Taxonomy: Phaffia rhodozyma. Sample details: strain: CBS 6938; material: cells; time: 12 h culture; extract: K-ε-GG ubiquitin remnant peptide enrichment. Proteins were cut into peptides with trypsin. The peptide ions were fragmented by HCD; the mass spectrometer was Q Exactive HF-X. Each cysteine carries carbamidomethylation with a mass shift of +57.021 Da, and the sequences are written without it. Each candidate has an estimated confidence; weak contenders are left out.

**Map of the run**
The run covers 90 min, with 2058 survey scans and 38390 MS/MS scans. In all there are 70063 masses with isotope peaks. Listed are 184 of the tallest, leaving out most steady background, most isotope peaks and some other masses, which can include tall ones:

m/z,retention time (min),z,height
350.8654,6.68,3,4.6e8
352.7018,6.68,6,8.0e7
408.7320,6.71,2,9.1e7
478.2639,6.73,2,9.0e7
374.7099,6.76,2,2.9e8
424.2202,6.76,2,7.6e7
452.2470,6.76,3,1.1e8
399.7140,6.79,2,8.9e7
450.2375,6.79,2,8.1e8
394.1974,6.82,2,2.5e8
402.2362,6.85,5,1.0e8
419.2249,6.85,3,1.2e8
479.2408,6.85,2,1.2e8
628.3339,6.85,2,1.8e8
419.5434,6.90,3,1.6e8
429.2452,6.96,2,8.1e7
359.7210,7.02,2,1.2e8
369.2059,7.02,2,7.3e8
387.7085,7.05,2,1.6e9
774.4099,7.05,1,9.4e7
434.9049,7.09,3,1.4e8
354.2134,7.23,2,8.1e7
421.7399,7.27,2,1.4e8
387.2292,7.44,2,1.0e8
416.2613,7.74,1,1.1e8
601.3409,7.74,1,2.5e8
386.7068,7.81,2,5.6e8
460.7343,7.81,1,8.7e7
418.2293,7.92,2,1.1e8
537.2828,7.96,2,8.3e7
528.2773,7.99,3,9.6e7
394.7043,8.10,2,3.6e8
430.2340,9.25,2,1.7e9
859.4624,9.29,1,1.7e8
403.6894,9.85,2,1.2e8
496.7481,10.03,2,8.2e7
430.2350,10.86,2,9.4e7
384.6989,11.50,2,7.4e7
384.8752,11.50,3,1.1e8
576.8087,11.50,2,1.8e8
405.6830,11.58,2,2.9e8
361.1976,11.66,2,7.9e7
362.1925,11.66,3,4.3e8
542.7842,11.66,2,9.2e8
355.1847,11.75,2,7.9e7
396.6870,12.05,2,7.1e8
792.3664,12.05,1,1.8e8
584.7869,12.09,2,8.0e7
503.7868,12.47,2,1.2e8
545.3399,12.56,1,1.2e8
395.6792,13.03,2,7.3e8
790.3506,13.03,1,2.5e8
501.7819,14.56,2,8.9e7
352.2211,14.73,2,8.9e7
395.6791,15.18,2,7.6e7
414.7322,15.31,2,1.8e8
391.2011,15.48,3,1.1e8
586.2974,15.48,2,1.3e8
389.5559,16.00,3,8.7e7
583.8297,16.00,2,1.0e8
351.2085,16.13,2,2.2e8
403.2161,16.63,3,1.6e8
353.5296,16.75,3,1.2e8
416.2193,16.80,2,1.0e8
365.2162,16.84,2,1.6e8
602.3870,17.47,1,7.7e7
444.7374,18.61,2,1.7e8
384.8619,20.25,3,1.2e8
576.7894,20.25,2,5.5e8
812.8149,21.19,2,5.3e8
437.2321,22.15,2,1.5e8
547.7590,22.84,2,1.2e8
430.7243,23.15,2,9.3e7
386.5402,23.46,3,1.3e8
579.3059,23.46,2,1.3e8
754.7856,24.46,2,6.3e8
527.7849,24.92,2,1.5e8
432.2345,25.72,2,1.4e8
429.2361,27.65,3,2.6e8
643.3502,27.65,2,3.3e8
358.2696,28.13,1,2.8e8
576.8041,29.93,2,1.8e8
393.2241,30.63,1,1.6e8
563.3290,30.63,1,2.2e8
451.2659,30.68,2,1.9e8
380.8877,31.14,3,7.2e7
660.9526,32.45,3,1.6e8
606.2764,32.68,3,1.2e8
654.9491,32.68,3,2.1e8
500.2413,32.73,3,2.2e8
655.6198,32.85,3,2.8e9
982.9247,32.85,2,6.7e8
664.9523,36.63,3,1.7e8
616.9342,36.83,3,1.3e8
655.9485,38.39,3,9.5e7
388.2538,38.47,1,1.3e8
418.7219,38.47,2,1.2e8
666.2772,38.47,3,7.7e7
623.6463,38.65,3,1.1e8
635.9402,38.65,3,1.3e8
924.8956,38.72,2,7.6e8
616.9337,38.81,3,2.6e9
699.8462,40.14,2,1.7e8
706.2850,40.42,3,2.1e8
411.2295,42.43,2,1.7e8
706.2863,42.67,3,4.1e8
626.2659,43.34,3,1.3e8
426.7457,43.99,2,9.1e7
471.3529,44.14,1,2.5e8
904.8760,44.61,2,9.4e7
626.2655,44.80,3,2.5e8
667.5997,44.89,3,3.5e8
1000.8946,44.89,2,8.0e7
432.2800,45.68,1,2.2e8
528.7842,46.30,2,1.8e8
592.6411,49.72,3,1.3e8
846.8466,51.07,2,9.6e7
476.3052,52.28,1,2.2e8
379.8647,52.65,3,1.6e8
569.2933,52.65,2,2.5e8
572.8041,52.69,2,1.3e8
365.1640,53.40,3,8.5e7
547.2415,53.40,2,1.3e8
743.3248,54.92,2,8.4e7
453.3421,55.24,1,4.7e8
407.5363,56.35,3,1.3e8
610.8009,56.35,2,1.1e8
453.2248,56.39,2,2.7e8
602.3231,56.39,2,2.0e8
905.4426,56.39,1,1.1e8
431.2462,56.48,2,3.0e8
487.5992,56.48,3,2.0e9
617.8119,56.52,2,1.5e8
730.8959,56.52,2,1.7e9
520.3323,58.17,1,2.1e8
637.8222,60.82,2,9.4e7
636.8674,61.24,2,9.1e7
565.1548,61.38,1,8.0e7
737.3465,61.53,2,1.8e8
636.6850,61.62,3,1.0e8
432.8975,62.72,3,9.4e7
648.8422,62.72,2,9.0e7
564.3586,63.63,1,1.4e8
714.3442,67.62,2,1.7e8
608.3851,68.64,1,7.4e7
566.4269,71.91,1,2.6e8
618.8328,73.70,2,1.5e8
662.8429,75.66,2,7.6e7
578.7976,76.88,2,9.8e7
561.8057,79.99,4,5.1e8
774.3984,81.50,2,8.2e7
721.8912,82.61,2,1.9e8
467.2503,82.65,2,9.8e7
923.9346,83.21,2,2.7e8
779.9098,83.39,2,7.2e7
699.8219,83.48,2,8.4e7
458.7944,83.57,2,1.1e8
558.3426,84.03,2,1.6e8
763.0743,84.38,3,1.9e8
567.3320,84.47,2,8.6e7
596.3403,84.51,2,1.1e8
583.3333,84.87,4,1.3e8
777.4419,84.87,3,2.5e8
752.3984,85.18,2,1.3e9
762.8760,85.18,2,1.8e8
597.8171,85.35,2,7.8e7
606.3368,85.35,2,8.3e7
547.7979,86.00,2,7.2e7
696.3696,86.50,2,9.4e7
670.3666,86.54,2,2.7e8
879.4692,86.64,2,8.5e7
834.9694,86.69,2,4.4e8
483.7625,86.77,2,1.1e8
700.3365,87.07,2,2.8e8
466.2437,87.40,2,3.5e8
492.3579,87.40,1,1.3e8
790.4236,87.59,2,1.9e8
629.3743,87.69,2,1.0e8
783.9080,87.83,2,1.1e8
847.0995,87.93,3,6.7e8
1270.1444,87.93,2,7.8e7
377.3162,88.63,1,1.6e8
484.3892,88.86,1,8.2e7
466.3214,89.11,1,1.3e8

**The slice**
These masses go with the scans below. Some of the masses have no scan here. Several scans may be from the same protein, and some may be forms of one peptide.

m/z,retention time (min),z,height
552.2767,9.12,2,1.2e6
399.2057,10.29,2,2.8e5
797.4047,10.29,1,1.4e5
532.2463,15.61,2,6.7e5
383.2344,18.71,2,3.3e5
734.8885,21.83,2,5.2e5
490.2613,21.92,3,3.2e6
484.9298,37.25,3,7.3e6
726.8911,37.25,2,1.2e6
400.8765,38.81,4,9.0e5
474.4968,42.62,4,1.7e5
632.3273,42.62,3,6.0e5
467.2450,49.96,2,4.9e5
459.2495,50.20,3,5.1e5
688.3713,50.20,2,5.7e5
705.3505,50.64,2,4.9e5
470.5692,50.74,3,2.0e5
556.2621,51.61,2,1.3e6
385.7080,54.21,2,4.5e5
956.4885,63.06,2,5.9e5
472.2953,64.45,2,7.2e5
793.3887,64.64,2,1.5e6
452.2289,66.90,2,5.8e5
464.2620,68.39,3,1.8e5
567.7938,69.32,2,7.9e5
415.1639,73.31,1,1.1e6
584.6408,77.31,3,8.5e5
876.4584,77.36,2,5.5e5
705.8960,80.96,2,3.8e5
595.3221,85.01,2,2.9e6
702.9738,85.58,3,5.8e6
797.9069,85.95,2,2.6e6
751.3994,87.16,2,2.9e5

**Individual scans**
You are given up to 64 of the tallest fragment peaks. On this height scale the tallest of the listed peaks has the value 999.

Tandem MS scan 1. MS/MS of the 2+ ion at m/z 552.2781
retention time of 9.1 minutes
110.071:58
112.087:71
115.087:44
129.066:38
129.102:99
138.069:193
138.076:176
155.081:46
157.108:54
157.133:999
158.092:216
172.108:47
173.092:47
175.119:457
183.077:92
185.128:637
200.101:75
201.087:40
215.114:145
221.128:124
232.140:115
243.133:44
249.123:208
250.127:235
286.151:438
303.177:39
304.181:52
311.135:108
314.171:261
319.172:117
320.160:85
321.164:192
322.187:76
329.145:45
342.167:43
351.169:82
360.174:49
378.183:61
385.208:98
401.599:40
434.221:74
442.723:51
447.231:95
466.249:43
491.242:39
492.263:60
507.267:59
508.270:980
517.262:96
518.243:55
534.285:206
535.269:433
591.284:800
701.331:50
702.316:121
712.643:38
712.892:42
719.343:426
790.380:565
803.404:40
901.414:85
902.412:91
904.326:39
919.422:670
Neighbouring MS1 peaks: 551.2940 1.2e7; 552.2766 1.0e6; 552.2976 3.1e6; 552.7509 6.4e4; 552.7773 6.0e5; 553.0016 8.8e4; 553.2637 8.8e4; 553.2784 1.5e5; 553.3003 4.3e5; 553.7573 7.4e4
Shortlist:
* AIEAQGSQSGR (secure)
Ion assignments: immonium R-NH3 112.087 | y1-H2O 157.108 | a2 157.133 | y1-NH3 158.092 | AQ-CO internal 172.108 | EA-CO internal 173.092 | y1 175.119 | EA-H2O internal 183.077 | b2 185.128 | AQ internal 200.101 | EA internal 201.087 | y2-NH3 215.114 | y2 232.140 | IE internal 243.133 | EAQ-H2O internal 311.135 | b3 314.171 | y3 319.172 | EAQ internal 329.145 | y7-H2O(2+) 351.169 | y7(2+) 360.174 | b4 385.208 | y4 447.231 | y6 591.284 | y7-H2O 701.331 | y7-NH3 702.316 | y7 719.343 | y8 790.380 | y9-H2O 901.414 | y9-H2O+i 902.412 | y9 919.422

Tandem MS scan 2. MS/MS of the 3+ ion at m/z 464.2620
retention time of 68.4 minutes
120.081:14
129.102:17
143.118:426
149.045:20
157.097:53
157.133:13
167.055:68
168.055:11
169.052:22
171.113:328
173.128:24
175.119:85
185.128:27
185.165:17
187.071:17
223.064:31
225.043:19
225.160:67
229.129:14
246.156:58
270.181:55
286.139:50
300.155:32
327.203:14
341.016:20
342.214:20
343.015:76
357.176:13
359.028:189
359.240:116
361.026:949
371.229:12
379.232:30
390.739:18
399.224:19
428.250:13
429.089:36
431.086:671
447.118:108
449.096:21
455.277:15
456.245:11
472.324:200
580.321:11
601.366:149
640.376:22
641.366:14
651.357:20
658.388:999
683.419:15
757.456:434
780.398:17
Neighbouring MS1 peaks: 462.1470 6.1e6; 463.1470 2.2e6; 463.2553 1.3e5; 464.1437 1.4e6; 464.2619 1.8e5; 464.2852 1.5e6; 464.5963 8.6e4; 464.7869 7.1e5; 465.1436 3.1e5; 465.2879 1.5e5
Shortlist:
* IALAEIEAYK[+114.0429]R (probable)
Ion assignments: a2 157.133 | y1 175.119 | b2 185.128 | y3 580.321 | y4 651.357 | y5 780.398
Probably mixed in: GLVGEIIAR [z=2] - b2 171.113 | y2 246.156 | b3 270.181 | b4 327.203 | y3 359.240 | b5 456.245 | y4 472.324 | y5 601.366 | y6 658.388 | y7 757.456

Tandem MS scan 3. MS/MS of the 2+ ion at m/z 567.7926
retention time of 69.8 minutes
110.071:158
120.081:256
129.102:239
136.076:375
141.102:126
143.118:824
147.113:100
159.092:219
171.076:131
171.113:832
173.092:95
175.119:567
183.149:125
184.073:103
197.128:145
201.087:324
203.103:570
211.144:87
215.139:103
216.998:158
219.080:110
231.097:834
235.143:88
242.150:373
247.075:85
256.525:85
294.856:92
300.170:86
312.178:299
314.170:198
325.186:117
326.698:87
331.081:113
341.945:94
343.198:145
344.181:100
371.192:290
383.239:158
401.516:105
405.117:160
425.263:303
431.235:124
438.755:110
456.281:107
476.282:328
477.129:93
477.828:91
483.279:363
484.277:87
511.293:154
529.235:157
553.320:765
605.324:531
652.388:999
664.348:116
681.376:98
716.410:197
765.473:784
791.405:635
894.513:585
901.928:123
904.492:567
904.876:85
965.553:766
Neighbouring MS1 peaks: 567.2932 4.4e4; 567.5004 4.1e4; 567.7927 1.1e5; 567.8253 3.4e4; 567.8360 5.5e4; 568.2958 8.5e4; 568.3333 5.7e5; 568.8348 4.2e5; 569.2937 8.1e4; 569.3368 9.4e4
Shortlist:
* TELWETVTR (probable)
Ion assignments: immonium W 159.092 | y1 175.119 | a2 203.103 | b2 231.097 | b3 344.181 | y4 476.282 | y5 605.324 | y6 791.405 | y7 904.492

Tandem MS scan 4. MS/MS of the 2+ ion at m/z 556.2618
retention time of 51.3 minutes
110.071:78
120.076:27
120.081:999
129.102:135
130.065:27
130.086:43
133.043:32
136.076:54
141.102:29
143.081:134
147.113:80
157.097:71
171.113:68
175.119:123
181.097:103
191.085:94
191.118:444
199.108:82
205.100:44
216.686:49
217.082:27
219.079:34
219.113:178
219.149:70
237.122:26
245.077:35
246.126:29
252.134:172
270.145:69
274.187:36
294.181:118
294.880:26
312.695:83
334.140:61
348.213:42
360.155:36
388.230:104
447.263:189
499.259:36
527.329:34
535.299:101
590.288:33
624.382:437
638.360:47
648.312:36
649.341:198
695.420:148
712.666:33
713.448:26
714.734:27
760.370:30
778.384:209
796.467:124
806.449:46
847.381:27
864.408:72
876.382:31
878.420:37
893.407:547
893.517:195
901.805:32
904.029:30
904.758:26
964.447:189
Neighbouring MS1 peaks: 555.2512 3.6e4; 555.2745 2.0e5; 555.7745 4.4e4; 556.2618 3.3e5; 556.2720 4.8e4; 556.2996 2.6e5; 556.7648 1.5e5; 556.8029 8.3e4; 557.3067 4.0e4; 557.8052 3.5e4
Shortlist:
* FADENFNVR (secure)
Ion assignments: immonium F 120.081 | y1 175.119 | a2 191.118 | DE-CO internal 217.082 | b2 219.113 | DE internal 245.077 | y2 274.187 | b3 334.140 | y3 388.230 | y4 535.299 | y5 649.341 | y6-H2O 760.370 | y6 778.384 | y7-NH3 876.382 | y7 893.407 | y8 964.447

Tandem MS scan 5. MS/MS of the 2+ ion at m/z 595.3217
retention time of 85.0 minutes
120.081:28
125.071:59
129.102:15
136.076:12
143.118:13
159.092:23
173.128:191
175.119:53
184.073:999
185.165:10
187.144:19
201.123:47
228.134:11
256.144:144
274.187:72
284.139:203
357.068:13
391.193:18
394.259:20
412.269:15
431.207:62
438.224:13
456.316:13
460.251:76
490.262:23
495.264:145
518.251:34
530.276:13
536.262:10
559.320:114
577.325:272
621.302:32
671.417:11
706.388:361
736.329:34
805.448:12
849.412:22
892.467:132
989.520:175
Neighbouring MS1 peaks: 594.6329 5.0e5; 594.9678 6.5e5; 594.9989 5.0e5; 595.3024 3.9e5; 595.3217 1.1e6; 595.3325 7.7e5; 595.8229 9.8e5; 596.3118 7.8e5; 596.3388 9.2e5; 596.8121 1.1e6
Shortlist:
* TVPWFVGEVR (secure)
Ion assignments: immonium F 120.081 | immonium W 159.092 | a2 173.128 | y1 175.119 | b2 201.123 | PW-CO internal 256.144 | y2 274.187 | PW internal 284.139 | PWF internal 431.207 | y7-NH3(2+) 438.224 | y4 460.251 | y8(2+) 495.264 | VPWF internal 530.276 | y5 559.320 | y6 706.388 | y7 892.467 | y8 989.520

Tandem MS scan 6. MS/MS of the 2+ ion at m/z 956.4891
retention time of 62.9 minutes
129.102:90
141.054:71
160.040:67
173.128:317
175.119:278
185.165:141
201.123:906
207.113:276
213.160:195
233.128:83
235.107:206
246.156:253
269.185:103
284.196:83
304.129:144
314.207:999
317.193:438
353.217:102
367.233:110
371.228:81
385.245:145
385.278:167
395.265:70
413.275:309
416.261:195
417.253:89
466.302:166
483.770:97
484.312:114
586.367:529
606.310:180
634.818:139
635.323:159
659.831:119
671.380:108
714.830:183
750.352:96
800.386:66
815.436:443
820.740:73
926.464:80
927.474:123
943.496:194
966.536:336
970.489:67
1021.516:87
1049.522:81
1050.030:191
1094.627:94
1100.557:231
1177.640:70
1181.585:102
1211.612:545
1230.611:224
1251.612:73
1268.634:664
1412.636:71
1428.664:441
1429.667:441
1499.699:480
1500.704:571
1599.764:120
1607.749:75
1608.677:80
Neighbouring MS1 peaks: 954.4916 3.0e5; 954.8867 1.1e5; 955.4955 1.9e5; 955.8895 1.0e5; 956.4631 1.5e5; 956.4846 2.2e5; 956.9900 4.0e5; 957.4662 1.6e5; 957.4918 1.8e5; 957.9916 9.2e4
Shortlist:
* TVLVACGPGNQGGDGLVAAR (secure)
Ion assignments: a2 173.128 | y1 175.119 | VL-CO internal 185.165 | b2 201.123 | VL internal 213.160 | y2 246.156 | LVA internal 284.196 | b3 314.207 | y3 317.193 | a4 385.278 | b4-H2O 395.265 | b4 413.275 | y4 416.261 | b5-H2O 466.302 | b5 484.312 | y6 586.367 | y13(2+) 606.310 | y14(2+) 634.818 | y14(2+)+i 635.323 | y15(2+) 714.830 | y16(2+) 750.352 | y9 815.436 | y10-NH3 926.464 | y10 943.496 | y13 1211.612 | y14-NH3 1251.612 | y14 1268.634 | y15 1428.664 | y15+i 1429.667 | y16 1499.699 | y16+i 1500.704

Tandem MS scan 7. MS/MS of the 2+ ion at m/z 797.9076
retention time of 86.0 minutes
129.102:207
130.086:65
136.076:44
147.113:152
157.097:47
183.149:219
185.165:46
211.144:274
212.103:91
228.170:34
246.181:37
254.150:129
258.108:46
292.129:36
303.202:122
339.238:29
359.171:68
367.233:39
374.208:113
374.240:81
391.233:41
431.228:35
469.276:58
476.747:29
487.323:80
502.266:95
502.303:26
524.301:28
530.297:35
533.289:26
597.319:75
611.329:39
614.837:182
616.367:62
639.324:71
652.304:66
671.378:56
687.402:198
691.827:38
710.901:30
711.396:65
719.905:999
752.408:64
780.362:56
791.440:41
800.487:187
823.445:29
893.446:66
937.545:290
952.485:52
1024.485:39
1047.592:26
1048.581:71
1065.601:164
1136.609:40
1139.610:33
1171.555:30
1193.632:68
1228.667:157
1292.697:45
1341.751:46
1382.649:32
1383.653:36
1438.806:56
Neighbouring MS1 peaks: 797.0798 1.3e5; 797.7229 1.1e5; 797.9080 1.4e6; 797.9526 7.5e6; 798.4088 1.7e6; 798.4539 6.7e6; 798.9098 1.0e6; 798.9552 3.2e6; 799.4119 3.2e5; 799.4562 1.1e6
Shortlist:
* VIPNFMLQGGDFTR (probable)
Ion assignments: a2 185.165 | y6 652.304 | y12(2+) 691.827 | y7 780.362 | y8 893.446 | y9 1024.485 | y10 1171.555 | y12 1382.649 | y12+i 1383.653
Probably mixed in: GVPLYQHLAELAGVK [z=2] - y1 147.113 | b2 157.097 | y2 246.181 | b3 254.150 | y3 303.202 | b4 367.233 | y4 374.240 | y5 487.323 | b5 530.297 | y6 616.367 | y7 687.402 | y8 800.487 | y9 937.545 | y10 1065.601 | y11 1228.667 | b12 1292.697 | y12 1341.751 | y13 1438.806

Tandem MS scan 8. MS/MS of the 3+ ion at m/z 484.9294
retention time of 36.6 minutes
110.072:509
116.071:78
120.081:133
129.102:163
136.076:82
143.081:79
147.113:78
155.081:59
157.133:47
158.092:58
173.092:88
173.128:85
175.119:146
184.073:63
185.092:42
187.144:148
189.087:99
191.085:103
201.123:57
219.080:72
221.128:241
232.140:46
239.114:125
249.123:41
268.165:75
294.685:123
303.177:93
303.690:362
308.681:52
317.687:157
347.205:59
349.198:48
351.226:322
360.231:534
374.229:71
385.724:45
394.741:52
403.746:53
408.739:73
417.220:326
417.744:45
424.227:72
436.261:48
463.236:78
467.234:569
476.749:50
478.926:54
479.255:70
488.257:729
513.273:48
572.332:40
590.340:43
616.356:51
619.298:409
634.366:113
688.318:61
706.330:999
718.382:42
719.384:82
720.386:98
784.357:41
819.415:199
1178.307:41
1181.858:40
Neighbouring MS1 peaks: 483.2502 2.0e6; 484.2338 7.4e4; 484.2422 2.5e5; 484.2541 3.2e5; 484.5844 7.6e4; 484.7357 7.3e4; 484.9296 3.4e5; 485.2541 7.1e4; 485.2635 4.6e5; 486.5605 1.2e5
Shortlist:
* HTKPGLLSMANAGR (secure)
Ion assignments: immonium H 110.072 | PG internal 155.081 | y1-NH3 158.092 | LS-CO internal 173.128 | y1 175.119 | SM-CO internal 191.085 | LS internal 201.123 | SM internal 219.080 | y2 232.140 | b2 239.114 | PGL internal 268.165 | y3 303.177 | b6-H2O(2+) 308.681 | b6(2+) 317.687 | b3-H2O 349.198 | b7(2+) 374.229 | b8-H2O(2+) 408.739 | y4 417.220 | b8(2+) 417.744 | precursor-H2O(3+) 478.926 | precursor-NH3(3+) 479.255 | y5 488.257 | b6-H2O 616.356 | y6 619.298 | b6 634.366 | y7-H2O 688.318 | y7 706.330 | y8 819.415

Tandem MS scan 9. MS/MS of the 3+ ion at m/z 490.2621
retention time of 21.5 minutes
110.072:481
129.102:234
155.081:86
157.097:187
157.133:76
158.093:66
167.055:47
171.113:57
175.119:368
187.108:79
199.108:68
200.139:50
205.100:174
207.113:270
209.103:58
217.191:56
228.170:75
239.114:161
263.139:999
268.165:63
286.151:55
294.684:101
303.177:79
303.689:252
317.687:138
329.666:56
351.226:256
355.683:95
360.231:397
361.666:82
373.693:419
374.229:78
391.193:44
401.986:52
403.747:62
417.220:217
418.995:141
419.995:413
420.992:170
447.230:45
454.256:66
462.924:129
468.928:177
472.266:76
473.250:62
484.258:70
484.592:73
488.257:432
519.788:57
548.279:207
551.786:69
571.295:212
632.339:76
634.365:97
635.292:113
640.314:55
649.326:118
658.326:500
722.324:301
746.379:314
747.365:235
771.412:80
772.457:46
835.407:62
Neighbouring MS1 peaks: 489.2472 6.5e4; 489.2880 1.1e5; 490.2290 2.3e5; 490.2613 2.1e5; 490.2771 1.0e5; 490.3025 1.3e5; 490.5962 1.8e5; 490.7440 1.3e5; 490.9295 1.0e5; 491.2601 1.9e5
Compared with scan 8, this peptide measures about 16.00 Da heavier. The peaks in common include that scan's b2, b6, b6(2+), b7(2+), y1, y3, y4 and y5. Shifted by that mass: that scan's y6 to 635.292, y7 to 722.324, y8 to 835.407.
Shortlist:
* HTKPGLLSM[+15.9949]ANAGR (secure)
Ion assignments: immonium H 110.072 | y1-NH3 158.093 | y1 175.119 | b2 239.114 | PGL internal 268.165 | y3-NH3 286.151 | y3 303.177 | b6(2+) 317.687 | y7-CH4SO(2+) 329.666 | y7(2+) 361.666 | b7(2+) 374.229 | y4 417.220 | b4-NH3 447.230 | precursor-CH4SO(3+) 468.928 | precursor-H2O(3+) 484.258 | precursor-H2O(3+)+i 484.592 | y5 488.257 | y11-CH4SO(2+) 519.788 | y11(2+) 551.786 | y6-CH4SO 571.295 | b6 634.365 | y6 635.292 | y7-CH4SO 658.326 | y7 722.324 | y8-CH4SO 771.412 | y8 835.407

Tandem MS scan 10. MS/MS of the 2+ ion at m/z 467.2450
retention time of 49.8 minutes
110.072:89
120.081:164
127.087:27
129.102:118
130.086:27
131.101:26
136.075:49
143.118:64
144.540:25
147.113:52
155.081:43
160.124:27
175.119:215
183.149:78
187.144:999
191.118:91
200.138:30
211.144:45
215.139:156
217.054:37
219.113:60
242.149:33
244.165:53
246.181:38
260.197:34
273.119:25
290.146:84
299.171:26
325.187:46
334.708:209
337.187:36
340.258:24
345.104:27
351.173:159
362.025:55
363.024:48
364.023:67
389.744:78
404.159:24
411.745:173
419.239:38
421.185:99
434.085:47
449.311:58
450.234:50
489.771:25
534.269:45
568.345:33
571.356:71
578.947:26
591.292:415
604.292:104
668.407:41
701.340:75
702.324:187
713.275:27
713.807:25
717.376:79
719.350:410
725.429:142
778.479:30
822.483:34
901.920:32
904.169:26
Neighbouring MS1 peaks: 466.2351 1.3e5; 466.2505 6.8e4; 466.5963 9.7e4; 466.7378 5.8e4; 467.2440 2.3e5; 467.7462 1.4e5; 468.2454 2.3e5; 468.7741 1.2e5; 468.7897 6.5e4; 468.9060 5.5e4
Shortlist:
* TLQGLMDR (secure)
Ion assignments: y1 175.119 | a2 187.144 | b2 215.139 | LQ internal 242.149 | y2-NH3 273.119 | y2 290.146 | LQG internal 299.171 | b3-H2O 325.187 | y6-H2O(2+) 351.173 | y3-NH3 404.159 | y3 421.185 | y4 534.269 | y5 591.292 | y6-H2O 701.340 | y6-NH3 702.324 | y6 719.350

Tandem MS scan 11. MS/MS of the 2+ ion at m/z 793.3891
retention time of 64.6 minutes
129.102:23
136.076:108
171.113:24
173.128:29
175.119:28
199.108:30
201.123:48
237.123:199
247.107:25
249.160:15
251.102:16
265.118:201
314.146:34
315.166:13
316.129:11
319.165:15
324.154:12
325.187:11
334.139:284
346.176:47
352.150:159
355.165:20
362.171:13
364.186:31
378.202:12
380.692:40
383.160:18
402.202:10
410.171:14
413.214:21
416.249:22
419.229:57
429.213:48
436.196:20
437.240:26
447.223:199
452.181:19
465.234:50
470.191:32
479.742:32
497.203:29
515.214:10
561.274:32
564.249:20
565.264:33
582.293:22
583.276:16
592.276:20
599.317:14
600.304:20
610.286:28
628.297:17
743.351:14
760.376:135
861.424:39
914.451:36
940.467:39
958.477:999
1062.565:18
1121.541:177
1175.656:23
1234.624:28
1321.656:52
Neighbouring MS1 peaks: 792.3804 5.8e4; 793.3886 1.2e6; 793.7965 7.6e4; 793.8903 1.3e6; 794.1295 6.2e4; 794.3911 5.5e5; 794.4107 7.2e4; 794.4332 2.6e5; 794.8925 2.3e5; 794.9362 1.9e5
Shortlist:
* TYSLYPTPVQTCR (secure)
Ion assignments: immonium Y 136.076 | PT-CO internal 171.113 | SL-CO internal 173.128 | y1 175.119 | PT internal 199.108 | SL internal 201.123 | a2 237.123 | b2-H2O 247.107 | YS internal 251.102 | b2 265.118 | a3 324.154 | PVQ internal 325.187 | b3-H2O 334.139 | YSL-H2O internal 346.176 | b3 352.150 | YPT internal 362.171 | YSL internal 364.186 | y6(2+) 380.692 | y3 436.196 | a4 437.240 | b4-H2O 447.223 | b4 465.234 | y8(2+) 479.742 | y9(2+) 561.274 | a5 600.304 | b5-H2O 610.286 | b5 628.297 | y6-NH3 743.351 | y6 760.376 | y7 861.424 | y8-H2O 940.467 | y8 958.477 | y9 1121.541 | y10 1234.624 | y11 1321.656

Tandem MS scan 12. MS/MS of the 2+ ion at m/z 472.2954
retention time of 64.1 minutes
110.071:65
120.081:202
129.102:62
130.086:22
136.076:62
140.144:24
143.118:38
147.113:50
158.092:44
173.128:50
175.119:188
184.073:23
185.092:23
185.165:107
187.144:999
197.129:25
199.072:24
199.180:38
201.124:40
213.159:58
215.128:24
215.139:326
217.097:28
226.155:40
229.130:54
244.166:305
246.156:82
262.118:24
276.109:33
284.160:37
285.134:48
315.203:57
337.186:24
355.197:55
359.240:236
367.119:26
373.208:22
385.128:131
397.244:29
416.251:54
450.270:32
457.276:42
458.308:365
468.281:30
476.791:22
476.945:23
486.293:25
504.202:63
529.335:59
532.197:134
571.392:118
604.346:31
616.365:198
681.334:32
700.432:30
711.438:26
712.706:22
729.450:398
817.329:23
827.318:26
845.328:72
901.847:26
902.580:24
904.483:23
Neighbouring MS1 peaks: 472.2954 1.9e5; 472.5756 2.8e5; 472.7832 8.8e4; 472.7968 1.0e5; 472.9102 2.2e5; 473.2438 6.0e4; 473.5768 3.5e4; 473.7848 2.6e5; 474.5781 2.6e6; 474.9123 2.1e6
Shortlist:
* TLLSLTAPK (secure)
Ion assignments: y1-H2O 129.102 | y1-NH3 130.086 | y1 147.113 | LS-CO internal 173.128 | a2 187.144 | b2-H2O 197.129 | LS internal 201.124 | b2 215.139 | y2-H2O 226.155 | y2 244.166 | y3 315.203 | SLTA internal 373.208 | b4-H2O 397.244 | y4 416.251 | y5 529.335 | y6 616.365 | y7-H2O 711.438 | y7 729.450

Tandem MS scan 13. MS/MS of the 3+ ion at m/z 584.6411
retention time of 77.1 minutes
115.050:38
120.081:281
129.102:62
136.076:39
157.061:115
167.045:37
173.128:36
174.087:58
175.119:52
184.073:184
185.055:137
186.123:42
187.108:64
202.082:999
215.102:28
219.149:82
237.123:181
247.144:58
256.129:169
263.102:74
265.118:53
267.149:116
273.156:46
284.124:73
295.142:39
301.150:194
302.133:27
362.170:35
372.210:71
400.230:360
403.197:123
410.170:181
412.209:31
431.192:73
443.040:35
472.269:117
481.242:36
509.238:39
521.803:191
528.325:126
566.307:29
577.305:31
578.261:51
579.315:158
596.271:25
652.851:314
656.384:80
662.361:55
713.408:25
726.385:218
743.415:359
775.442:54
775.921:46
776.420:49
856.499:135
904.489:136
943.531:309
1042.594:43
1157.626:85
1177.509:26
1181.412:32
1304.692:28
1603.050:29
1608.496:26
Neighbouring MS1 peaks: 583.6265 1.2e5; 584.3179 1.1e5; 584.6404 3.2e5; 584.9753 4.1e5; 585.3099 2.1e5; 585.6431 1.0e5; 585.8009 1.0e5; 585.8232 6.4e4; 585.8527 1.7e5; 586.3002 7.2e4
Shortlist:
* SNVFFDVSISQKPAGR (secure)
Ion assignments: immonium F 120.081 | a2 174.087 | y1 175.119 | b2-H2O 184.073 | b2-NH3 185.055 | VS internal 187.108 | b2 202.082 | DV internal 215.102 | VF-CO internal 219.149 | VF internal 247.144 | FD internal 263.102 | FF-CO internal 267.149 | a3 273.156 | b3-NH3 284.124 | FF internal 295.142 | b3 301.150 | DVS internal 302.133 | FDV internal 362.170 | y7(2+) 372.210 | y4 400.230 | FFD internal 410.170 | b4-NH3 431.192 | y9(2+) 472.269 | VFFD internal 509.238 | y10(2+) 521.803 | y5 528.325 | b5-NH3 578.261 | y11(2+) 579.315 | y12(2+) 652.851 | y6 656.384 | y13(2+) 726.385 | y7 743.415 | y14(2+) 775.921 | y14(2+)+i 776.420 | y8 856.499 | y9 943.531 | y10 1042.594 | y11 1157.626 | y12 1304.692

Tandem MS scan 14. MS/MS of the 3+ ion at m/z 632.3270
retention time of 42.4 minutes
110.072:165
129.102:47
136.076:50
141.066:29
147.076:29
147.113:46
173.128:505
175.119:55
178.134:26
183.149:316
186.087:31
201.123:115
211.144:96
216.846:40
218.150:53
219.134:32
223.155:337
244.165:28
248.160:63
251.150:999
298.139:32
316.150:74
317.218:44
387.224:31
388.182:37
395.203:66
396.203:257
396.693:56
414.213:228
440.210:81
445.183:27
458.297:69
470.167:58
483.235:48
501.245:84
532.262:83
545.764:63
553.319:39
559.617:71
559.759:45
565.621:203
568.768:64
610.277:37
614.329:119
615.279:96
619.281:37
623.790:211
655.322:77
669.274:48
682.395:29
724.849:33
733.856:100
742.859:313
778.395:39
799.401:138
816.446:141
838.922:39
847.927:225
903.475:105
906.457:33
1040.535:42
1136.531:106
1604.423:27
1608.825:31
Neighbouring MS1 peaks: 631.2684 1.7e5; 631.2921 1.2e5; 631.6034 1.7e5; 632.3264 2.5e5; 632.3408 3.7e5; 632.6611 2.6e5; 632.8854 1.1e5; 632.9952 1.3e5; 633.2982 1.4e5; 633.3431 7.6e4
Shortlist:
* SIPIGSYHHSPSSSPLTK (secure)
Ion assignments: immonium H 110.072 | y1-H2O 129.102 | immonium Y 136.076 | y1 147.113 | a2 173.128 | b2 201.123 | y2 248.160 | GSYH internal 445.183 | y4 458.297 | y16(3+) 565.621 | PIGSYH internal 655.322 | y14-H2O(2+) 733.856 | y14(2+) 742.859 | y15(2+) 799.401 | y8 816.446 | y16-H2O(2+) 838.922 | y16(2+) 847.927 | y9 903.475 | y10 1040.535

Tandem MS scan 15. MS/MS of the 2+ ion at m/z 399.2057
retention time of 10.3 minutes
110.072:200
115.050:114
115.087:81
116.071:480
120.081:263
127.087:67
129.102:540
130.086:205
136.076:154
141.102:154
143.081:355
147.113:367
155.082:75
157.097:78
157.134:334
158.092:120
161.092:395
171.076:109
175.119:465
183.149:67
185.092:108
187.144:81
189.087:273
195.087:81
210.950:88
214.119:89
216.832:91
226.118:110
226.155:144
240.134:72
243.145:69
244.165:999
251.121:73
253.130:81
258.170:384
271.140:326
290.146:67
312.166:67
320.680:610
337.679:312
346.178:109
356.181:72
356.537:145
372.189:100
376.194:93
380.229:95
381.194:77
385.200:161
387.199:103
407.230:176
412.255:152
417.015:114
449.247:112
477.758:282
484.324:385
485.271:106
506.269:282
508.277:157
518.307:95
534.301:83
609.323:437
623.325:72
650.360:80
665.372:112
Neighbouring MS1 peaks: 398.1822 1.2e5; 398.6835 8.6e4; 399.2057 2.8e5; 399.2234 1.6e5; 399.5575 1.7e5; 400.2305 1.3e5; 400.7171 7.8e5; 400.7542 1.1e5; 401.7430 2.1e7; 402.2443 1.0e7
Shortlist:
* STTTYPK (secure)
Ion assignments: y1-H2O 129.102 | y1-NH3 130.086 | immonium Y 136.076 | y1 147.113 | a2 161.092 | b2-H2O 171.076 | b2 189.087 | y2-H2O 226.155 | y2 244.165 | y3 407.230 | y4 508.277 | y5 609.323

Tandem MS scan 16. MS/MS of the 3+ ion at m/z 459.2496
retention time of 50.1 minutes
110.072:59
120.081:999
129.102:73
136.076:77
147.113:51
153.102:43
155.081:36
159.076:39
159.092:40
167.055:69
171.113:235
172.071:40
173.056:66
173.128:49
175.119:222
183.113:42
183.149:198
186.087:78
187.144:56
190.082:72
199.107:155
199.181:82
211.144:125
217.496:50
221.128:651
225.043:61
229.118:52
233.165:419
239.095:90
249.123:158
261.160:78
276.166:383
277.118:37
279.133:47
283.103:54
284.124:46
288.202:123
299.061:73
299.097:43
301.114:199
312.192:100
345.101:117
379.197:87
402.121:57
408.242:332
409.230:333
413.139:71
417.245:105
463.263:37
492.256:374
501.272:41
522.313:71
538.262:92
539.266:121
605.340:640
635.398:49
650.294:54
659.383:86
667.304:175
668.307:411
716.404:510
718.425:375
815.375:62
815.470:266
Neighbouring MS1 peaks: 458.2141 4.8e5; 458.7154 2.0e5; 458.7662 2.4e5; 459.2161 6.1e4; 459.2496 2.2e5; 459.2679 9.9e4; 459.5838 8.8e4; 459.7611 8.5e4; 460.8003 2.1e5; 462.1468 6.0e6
Shortlist:
* FLDGQVGK[+114.0429]EIR (secure)
Ion assignments: immonium F 120.081 | y1 175.119 | a2 233.165 | b2 261.160 | y2 288.202 | DGQ internal 301.114 | y6(2+) 408.242 | y3 417.245 | y7-H2O(2+) 463.263 | y4 659.383 | y5 716.404 | y6 815.470

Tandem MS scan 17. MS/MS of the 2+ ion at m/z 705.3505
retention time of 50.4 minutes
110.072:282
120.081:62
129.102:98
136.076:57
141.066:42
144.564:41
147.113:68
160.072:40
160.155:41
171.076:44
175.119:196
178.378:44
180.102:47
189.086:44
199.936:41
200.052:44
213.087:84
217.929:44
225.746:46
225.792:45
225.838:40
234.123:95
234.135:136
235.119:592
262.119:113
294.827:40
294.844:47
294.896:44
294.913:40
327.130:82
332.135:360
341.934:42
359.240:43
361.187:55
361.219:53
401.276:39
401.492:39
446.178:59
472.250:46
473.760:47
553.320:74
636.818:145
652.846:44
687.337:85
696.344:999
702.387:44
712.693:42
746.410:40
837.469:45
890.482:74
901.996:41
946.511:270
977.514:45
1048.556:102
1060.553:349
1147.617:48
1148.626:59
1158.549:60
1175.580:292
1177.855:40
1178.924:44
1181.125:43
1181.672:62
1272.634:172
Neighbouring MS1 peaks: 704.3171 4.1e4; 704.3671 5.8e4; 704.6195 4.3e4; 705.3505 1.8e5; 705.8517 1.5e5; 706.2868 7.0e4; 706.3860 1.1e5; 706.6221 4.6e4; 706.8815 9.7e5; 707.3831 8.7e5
Shortlist:
* HPDNPFNQVSVR (secure)
Ion assignments: immonium H 110.072 | immonium F 120.081 | y1 175.119 | PD internal 213.087 | b2 235.119 | PDN internal 327.130 | b3-H2O 332.135 | y3 361.219 | b4-H2O 446.178 | y8(2+) 473.760 | y11(2+) 636.818 | precursor-H2O(2+) 696.344 | y6 702.387 | y8 946.511 | y9 1060.553 | y10-NH3 1158.549 | y10 1175.580 | y11 1272.634
Probably mixed in: NFVASPLAHAPER [z=2] - b2 262.119 | b3 361.187 | y4 472.250 | y8 890.482 | y9 977.514 | y10 1048.556 | y11 1147.617

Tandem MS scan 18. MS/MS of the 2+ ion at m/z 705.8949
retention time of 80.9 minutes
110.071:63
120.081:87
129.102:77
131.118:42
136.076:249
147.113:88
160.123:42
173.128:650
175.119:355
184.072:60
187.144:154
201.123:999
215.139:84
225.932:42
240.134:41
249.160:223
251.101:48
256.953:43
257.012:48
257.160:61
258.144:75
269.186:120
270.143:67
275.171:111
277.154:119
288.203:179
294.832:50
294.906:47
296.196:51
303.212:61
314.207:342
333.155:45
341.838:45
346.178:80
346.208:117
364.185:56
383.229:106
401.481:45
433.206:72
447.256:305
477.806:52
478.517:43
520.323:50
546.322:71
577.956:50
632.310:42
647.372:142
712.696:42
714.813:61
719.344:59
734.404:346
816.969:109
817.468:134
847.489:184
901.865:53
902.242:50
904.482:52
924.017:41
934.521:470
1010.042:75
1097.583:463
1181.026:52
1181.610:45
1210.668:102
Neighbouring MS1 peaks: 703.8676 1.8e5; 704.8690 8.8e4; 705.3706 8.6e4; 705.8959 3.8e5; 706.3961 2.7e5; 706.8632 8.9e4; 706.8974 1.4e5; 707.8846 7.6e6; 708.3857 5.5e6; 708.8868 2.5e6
Shortlist:
* SLIYSLSTVTAQK (secure)
Ion assignments: y1-H2O 129.102 | immonium Y 136.076 | y1 147.113 | a2 173.128 | b2 201.123 | IY-CO internal 249.160 | YS internal 251.101 | y2-H2O 257.160 | y2-NH3 258.144 | y2 275.171 | IY internal 277.154 | b3-H2O 296.196 | b3 314.207 | IYS-H2O internal 346.178 | y3 346.208 | IYS internal 364.185 | y4 447.256 | y5 546.322 | y6 647.372 | y7 734.404 | y8 847.489 | y9 934.521 | y10 1097.583 | y11 1210.668

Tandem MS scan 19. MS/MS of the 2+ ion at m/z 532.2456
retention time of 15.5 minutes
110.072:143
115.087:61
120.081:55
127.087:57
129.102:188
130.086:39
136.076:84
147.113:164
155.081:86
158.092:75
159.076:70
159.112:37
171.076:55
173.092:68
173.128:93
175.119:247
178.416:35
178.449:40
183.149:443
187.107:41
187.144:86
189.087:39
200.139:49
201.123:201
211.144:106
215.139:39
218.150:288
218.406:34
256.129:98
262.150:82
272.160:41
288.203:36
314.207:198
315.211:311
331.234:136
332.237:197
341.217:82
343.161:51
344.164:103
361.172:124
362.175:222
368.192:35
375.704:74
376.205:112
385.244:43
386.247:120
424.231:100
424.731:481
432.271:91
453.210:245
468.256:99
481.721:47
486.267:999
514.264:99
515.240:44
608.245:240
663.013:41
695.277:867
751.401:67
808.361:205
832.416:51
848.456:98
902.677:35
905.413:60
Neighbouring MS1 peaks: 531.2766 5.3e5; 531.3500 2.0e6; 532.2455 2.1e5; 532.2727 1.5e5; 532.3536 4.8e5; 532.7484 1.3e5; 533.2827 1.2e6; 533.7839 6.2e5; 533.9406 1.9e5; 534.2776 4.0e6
Shortlist:
* TGPISGCESR (secure)
Ion assignments: y1-NH3 158.092 | b2 159.076 | y1 175.119 | b3 256.129 | y2 262.150 | y8(2+) 453.210 | y9(2+) 481.721 | y5 608.245 | y6 695.277 | y7 808.361 | y8 905.413

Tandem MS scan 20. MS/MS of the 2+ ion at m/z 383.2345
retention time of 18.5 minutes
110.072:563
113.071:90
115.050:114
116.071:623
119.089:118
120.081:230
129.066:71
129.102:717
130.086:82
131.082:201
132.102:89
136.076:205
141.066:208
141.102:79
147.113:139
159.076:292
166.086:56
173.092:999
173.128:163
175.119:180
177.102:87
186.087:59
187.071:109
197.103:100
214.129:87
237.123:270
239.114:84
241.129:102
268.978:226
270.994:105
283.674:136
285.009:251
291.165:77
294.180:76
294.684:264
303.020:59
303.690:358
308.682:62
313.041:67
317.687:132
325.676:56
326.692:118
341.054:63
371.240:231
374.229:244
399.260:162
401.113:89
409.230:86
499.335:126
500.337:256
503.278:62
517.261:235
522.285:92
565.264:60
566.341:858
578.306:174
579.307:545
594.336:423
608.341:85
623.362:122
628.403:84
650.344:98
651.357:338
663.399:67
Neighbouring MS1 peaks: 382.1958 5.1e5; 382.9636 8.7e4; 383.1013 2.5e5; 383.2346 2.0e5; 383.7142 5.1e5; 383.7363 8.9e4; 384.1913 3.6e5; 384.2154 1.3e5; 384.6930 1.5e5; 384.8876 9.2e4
Shortlist: none found

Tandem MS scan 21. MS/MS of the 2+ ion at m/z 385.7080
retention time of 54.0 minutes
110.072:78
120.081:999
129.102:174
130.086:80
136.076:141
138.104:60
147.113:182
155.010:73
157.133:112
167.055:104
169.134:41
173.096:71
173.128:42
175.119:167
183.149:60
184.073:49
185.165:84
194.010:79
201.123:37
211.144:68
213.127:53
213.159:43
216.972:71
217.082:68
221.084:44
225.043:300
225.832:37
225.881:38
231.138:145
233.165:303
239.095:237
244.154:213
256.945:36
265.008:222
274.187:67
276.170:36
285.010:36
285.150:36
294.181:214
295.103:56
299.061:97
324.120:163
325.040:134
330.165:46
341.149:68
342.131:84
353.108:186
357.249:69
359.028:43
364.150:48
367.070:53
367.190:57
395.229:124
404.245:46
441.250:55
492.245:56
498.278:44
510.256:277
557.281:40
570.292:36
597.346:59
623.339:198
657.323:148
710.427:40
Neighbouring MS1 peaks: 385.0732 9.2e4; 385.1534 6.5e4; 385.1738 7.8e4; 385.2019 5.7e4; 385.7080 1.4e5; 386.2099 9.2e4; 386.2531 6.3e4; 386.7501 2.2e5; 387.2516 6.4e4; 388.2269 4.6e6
Shortlist: no confident match

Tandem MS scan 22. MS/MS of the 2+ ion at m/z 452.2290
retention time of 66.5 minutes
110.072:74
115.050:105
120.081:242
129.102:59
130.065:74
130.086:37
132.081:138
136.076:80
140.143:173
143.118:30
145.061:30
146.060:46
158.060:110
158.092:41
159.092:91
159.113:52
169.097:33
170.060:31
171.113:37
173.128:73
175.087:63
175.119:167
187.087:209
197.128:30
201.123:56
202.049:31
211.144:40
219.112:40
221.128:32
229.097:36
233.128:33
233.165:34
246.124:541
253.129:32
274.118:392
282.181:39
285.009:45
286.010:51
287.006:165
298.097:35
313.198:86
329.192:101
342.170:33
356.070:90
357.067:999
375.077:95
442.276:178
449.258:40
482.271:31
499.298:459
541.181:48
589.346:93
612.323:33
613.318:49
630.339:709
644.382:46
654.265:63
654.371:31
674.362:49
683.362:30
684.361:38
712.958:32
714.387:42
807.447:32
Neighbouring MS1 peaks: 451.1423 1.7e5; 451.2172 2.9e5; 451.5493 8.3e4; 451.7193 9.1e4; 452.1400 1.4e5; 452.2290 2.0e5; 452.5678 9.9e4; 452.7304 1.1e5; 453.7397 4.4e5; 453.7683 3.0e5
Shortlist:
* SWMGPLGR (favoured)
Ion assignments: y1-NH3 158.092 | immonium W 159.092 | y1 175.119 | a2 246.124 | b2 274.118 | y4 442.276 | y5-NH3 482.271 | y5 499.298 | y6-NH3 613.318 | y6 630.339

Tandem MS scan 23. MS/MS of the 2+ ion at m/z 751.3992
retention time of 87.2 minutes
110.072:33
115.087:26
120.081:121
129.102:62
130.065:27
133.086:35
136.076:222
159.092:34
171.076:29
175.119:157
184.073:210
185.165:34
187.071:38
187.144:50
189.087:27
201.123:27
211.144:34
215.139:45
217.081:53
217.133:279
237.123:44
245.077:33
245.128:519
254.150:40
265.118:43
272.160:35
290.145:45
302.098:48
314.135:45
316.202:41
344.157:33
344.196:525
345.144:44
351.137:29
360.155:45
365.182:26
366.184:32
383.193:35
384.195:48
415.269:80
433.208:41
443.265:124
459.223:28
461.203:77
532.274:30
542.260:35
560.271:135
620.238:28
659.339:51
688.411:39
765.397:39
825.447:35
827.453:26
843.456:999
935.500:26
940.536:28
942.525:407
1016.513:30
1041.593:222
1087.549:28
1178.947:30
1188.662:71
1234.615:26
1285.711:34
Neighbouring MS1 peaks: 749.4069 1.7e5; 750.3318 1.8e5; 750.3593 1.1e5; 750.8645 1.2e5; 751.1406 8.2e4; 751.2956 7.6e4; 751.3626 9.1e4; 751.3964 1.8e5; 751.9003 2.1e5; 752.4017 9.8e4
Shortlist:
* TDPFVVPTILEDR (secure)
Ion assignments: immonium F 120.081 | y1 175.119 | TI-CO internal 187.144 | a2 189.087 | TI internal 215.139 | b2 217.081 | PF-CO internal 217.133 | ED internal 245.077 | PF internal 245.128 | y2 290.145 | b3 314.135 | PFV internal 344.196 | DPF internal 360.155 | a4 433.208 | PFVV internal 443.265 | DPFV internal 459.223 | b4 461.203 | y4 532.274 | b5-H2O 542.260 | b5 560.271 | b6 659.339 | y7-H2O 825.447 | y7 843.456 | y8 942.525 | y9 1041.593 | y10 1188.662 | y11 1285.711

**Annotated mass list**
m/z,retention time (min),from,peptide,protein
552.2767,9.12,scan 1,AIEAQGSQSGR,Peptidyl-prolyl cis-trans isomerase (A0A0F7SET7)
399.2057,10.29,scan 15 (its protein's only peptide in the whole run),STTTYPK,AT hook-like (A0A0F7SLB7) (rests on one peptide)
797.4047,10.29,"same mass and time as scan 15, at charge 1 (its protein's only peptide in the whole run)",STTTYPK,AT hook-like (A0A0F7SLB7) (rests on one peptide)
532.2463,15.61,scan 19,TGPISGCESR,Dimethylaniline monooxygenase (A0A0F7SVF0)
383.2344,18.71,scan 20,unlabelled,-
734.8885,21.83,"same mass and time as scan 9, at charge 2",HTKPGLLSM[+15.9949]ANAGR,Peptidyl-prolyl cis-trans isomerase (A0A0F7SET7)
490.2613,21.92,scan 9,HTKPGLLSM[+15.9949]ANAGR,Peptidyl-prolyl cis-trans isomerase (A0A0F7SET7)
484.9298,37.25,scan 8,HTKPGLLSMANAGR,Peptidyl-prolyl cis-trans isomerase (A0A0F7SET7)
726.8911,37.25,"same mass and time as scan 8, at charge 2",HTKPGLLSMANAGR,Peptidyl-prolyl cis-trans isomerase (A0A0F7SET7)
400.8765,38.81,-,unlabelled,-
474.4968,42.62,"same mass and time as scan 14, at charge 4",SIPIGSYHHSPSSSPLTK,Nucleoporin Nup88 (A0A0F7SL60)
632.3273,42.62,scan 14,SIPIGSYHHSPSSSPLTK,Nucleoporin Nup88 (A0A0F7SL60)
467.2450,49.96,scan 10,TLQGLMDR,Nucleoporin Nup88 (A0A0F7SL60)
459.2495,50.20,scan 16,FLDGQVGK[+114.0429]EIR,C-5 desaturase (A0A0F7SNB9)
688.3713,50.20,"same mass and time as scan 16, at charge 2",FLDGQVGK[+114.0429]EIR,C-5 desaturase (A0A0F7SNB9)
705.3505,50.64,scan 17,HPDNPFNQVSVR,Uncharacterized conserved protein (A0A0F7SVT6)
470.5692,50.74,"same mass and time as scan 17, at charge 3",HPDNPFNQVSVR,Uncharacterized conserved protein (A0A0F7SVT6)
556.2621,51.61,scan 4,FADENFNVR,Peptidyl-prolyl cis-trans isomerase (A0A0F7SET7)
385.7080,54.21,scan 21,unlabelled,-
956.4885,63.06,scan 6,TVLVACGPGNQGGDGLVAAR,NAD(P)H-hydrate epimerase (A0A0F7SQK6)
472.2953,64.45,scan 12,TLLSLTAPK,NAD(P)H-hydrate epimerase (A0A0F7SQK6)
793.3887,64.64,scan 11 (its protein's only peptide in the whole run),TYSLYPTPVQTCR,Dynamitin (A0A0F7SFU8) (rests on one peptide)
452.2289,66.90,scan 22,SWMGPLGR (uncertain),"Nucleoporin Nup88 (A0A0F7SL60), if the peptide is right"
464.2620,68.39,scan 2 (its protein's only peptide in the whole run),IALAEIEAYK[+114.0429]R,non-specific serine/threonine protein kinase (A0A0F7SQI8) (rests on one peptide)
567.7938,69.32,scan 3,TELWETVTR,Dimethylaniline monooxygenase (A0A0F7SVF0)
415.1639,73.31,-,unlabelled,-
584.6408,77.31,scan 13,SNVFFDVSISQKPAGR,Peptidyl-prolyl cis-trans isomerase (A0A0F7SET7)
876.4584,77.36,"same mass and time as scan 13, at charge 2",SNVFFDVSISQKPAGR,Peptidyl-prolyl cis-trans isomerase (A0A0F7SET7)
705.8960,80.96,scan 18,SLIYSLSTVTAQK,Nucleoporin Nup88 (A0A0F7SL60)
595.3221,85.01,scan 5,TVPWFVGEVR,C-5 desaturase (A0A0F7SNB9)
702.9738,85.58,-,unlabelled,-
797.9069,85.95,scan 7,VIPNFMLQGGDFTR,Peptidyl-prolyl cis-trans isomerase (A0A0F7SET7)
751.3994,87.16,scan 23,TDPFVVPTILEDR,Nucleoporin Nup88 (A0A0F7SL60)

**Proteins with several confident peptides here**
- Scans 1, 4, 7, 8, 9 and 13: 5 peptides of Peptidyl-prolyl cis-trans isomerase (A0A0F7SET7, Phaffia rhodozyma). These scans cover residues 17-32, 69-82, 96-118 and 154-164 of its 177 residues.
- Scans 3 and 19: 2 peptides of Dimethylaniline monooxygenase (A0A0F7SVF0, Phaffia rhodozyma). These scans cover residues 533-541 and 626-635 of its 653 residues.
- Scans 5 and 16: 2 peptides of C-5 desaturase (A0A0F7SNB9, Phaffia rhodozyma). These scans cover residues 119-129 and 142-151 of its 328 residues.
- Scans 6 and 12: 2 peptides of NAD(P)H-hydrate epimerase (A0A0F7SQK6, Phaffia rhodozyma). These scans cover residues 33-52 and 162-170 of its 221 residues.
- Scans 10, 14, 18 and 23: 4 peptides of Nucleoporin Nup88 (A0A0F7SL60, Phaffia rhodozyma). These scans cover residues 136-153, 261-273, 614-626 and 741-748 of its 860 residues. Scan 22 may belong here too.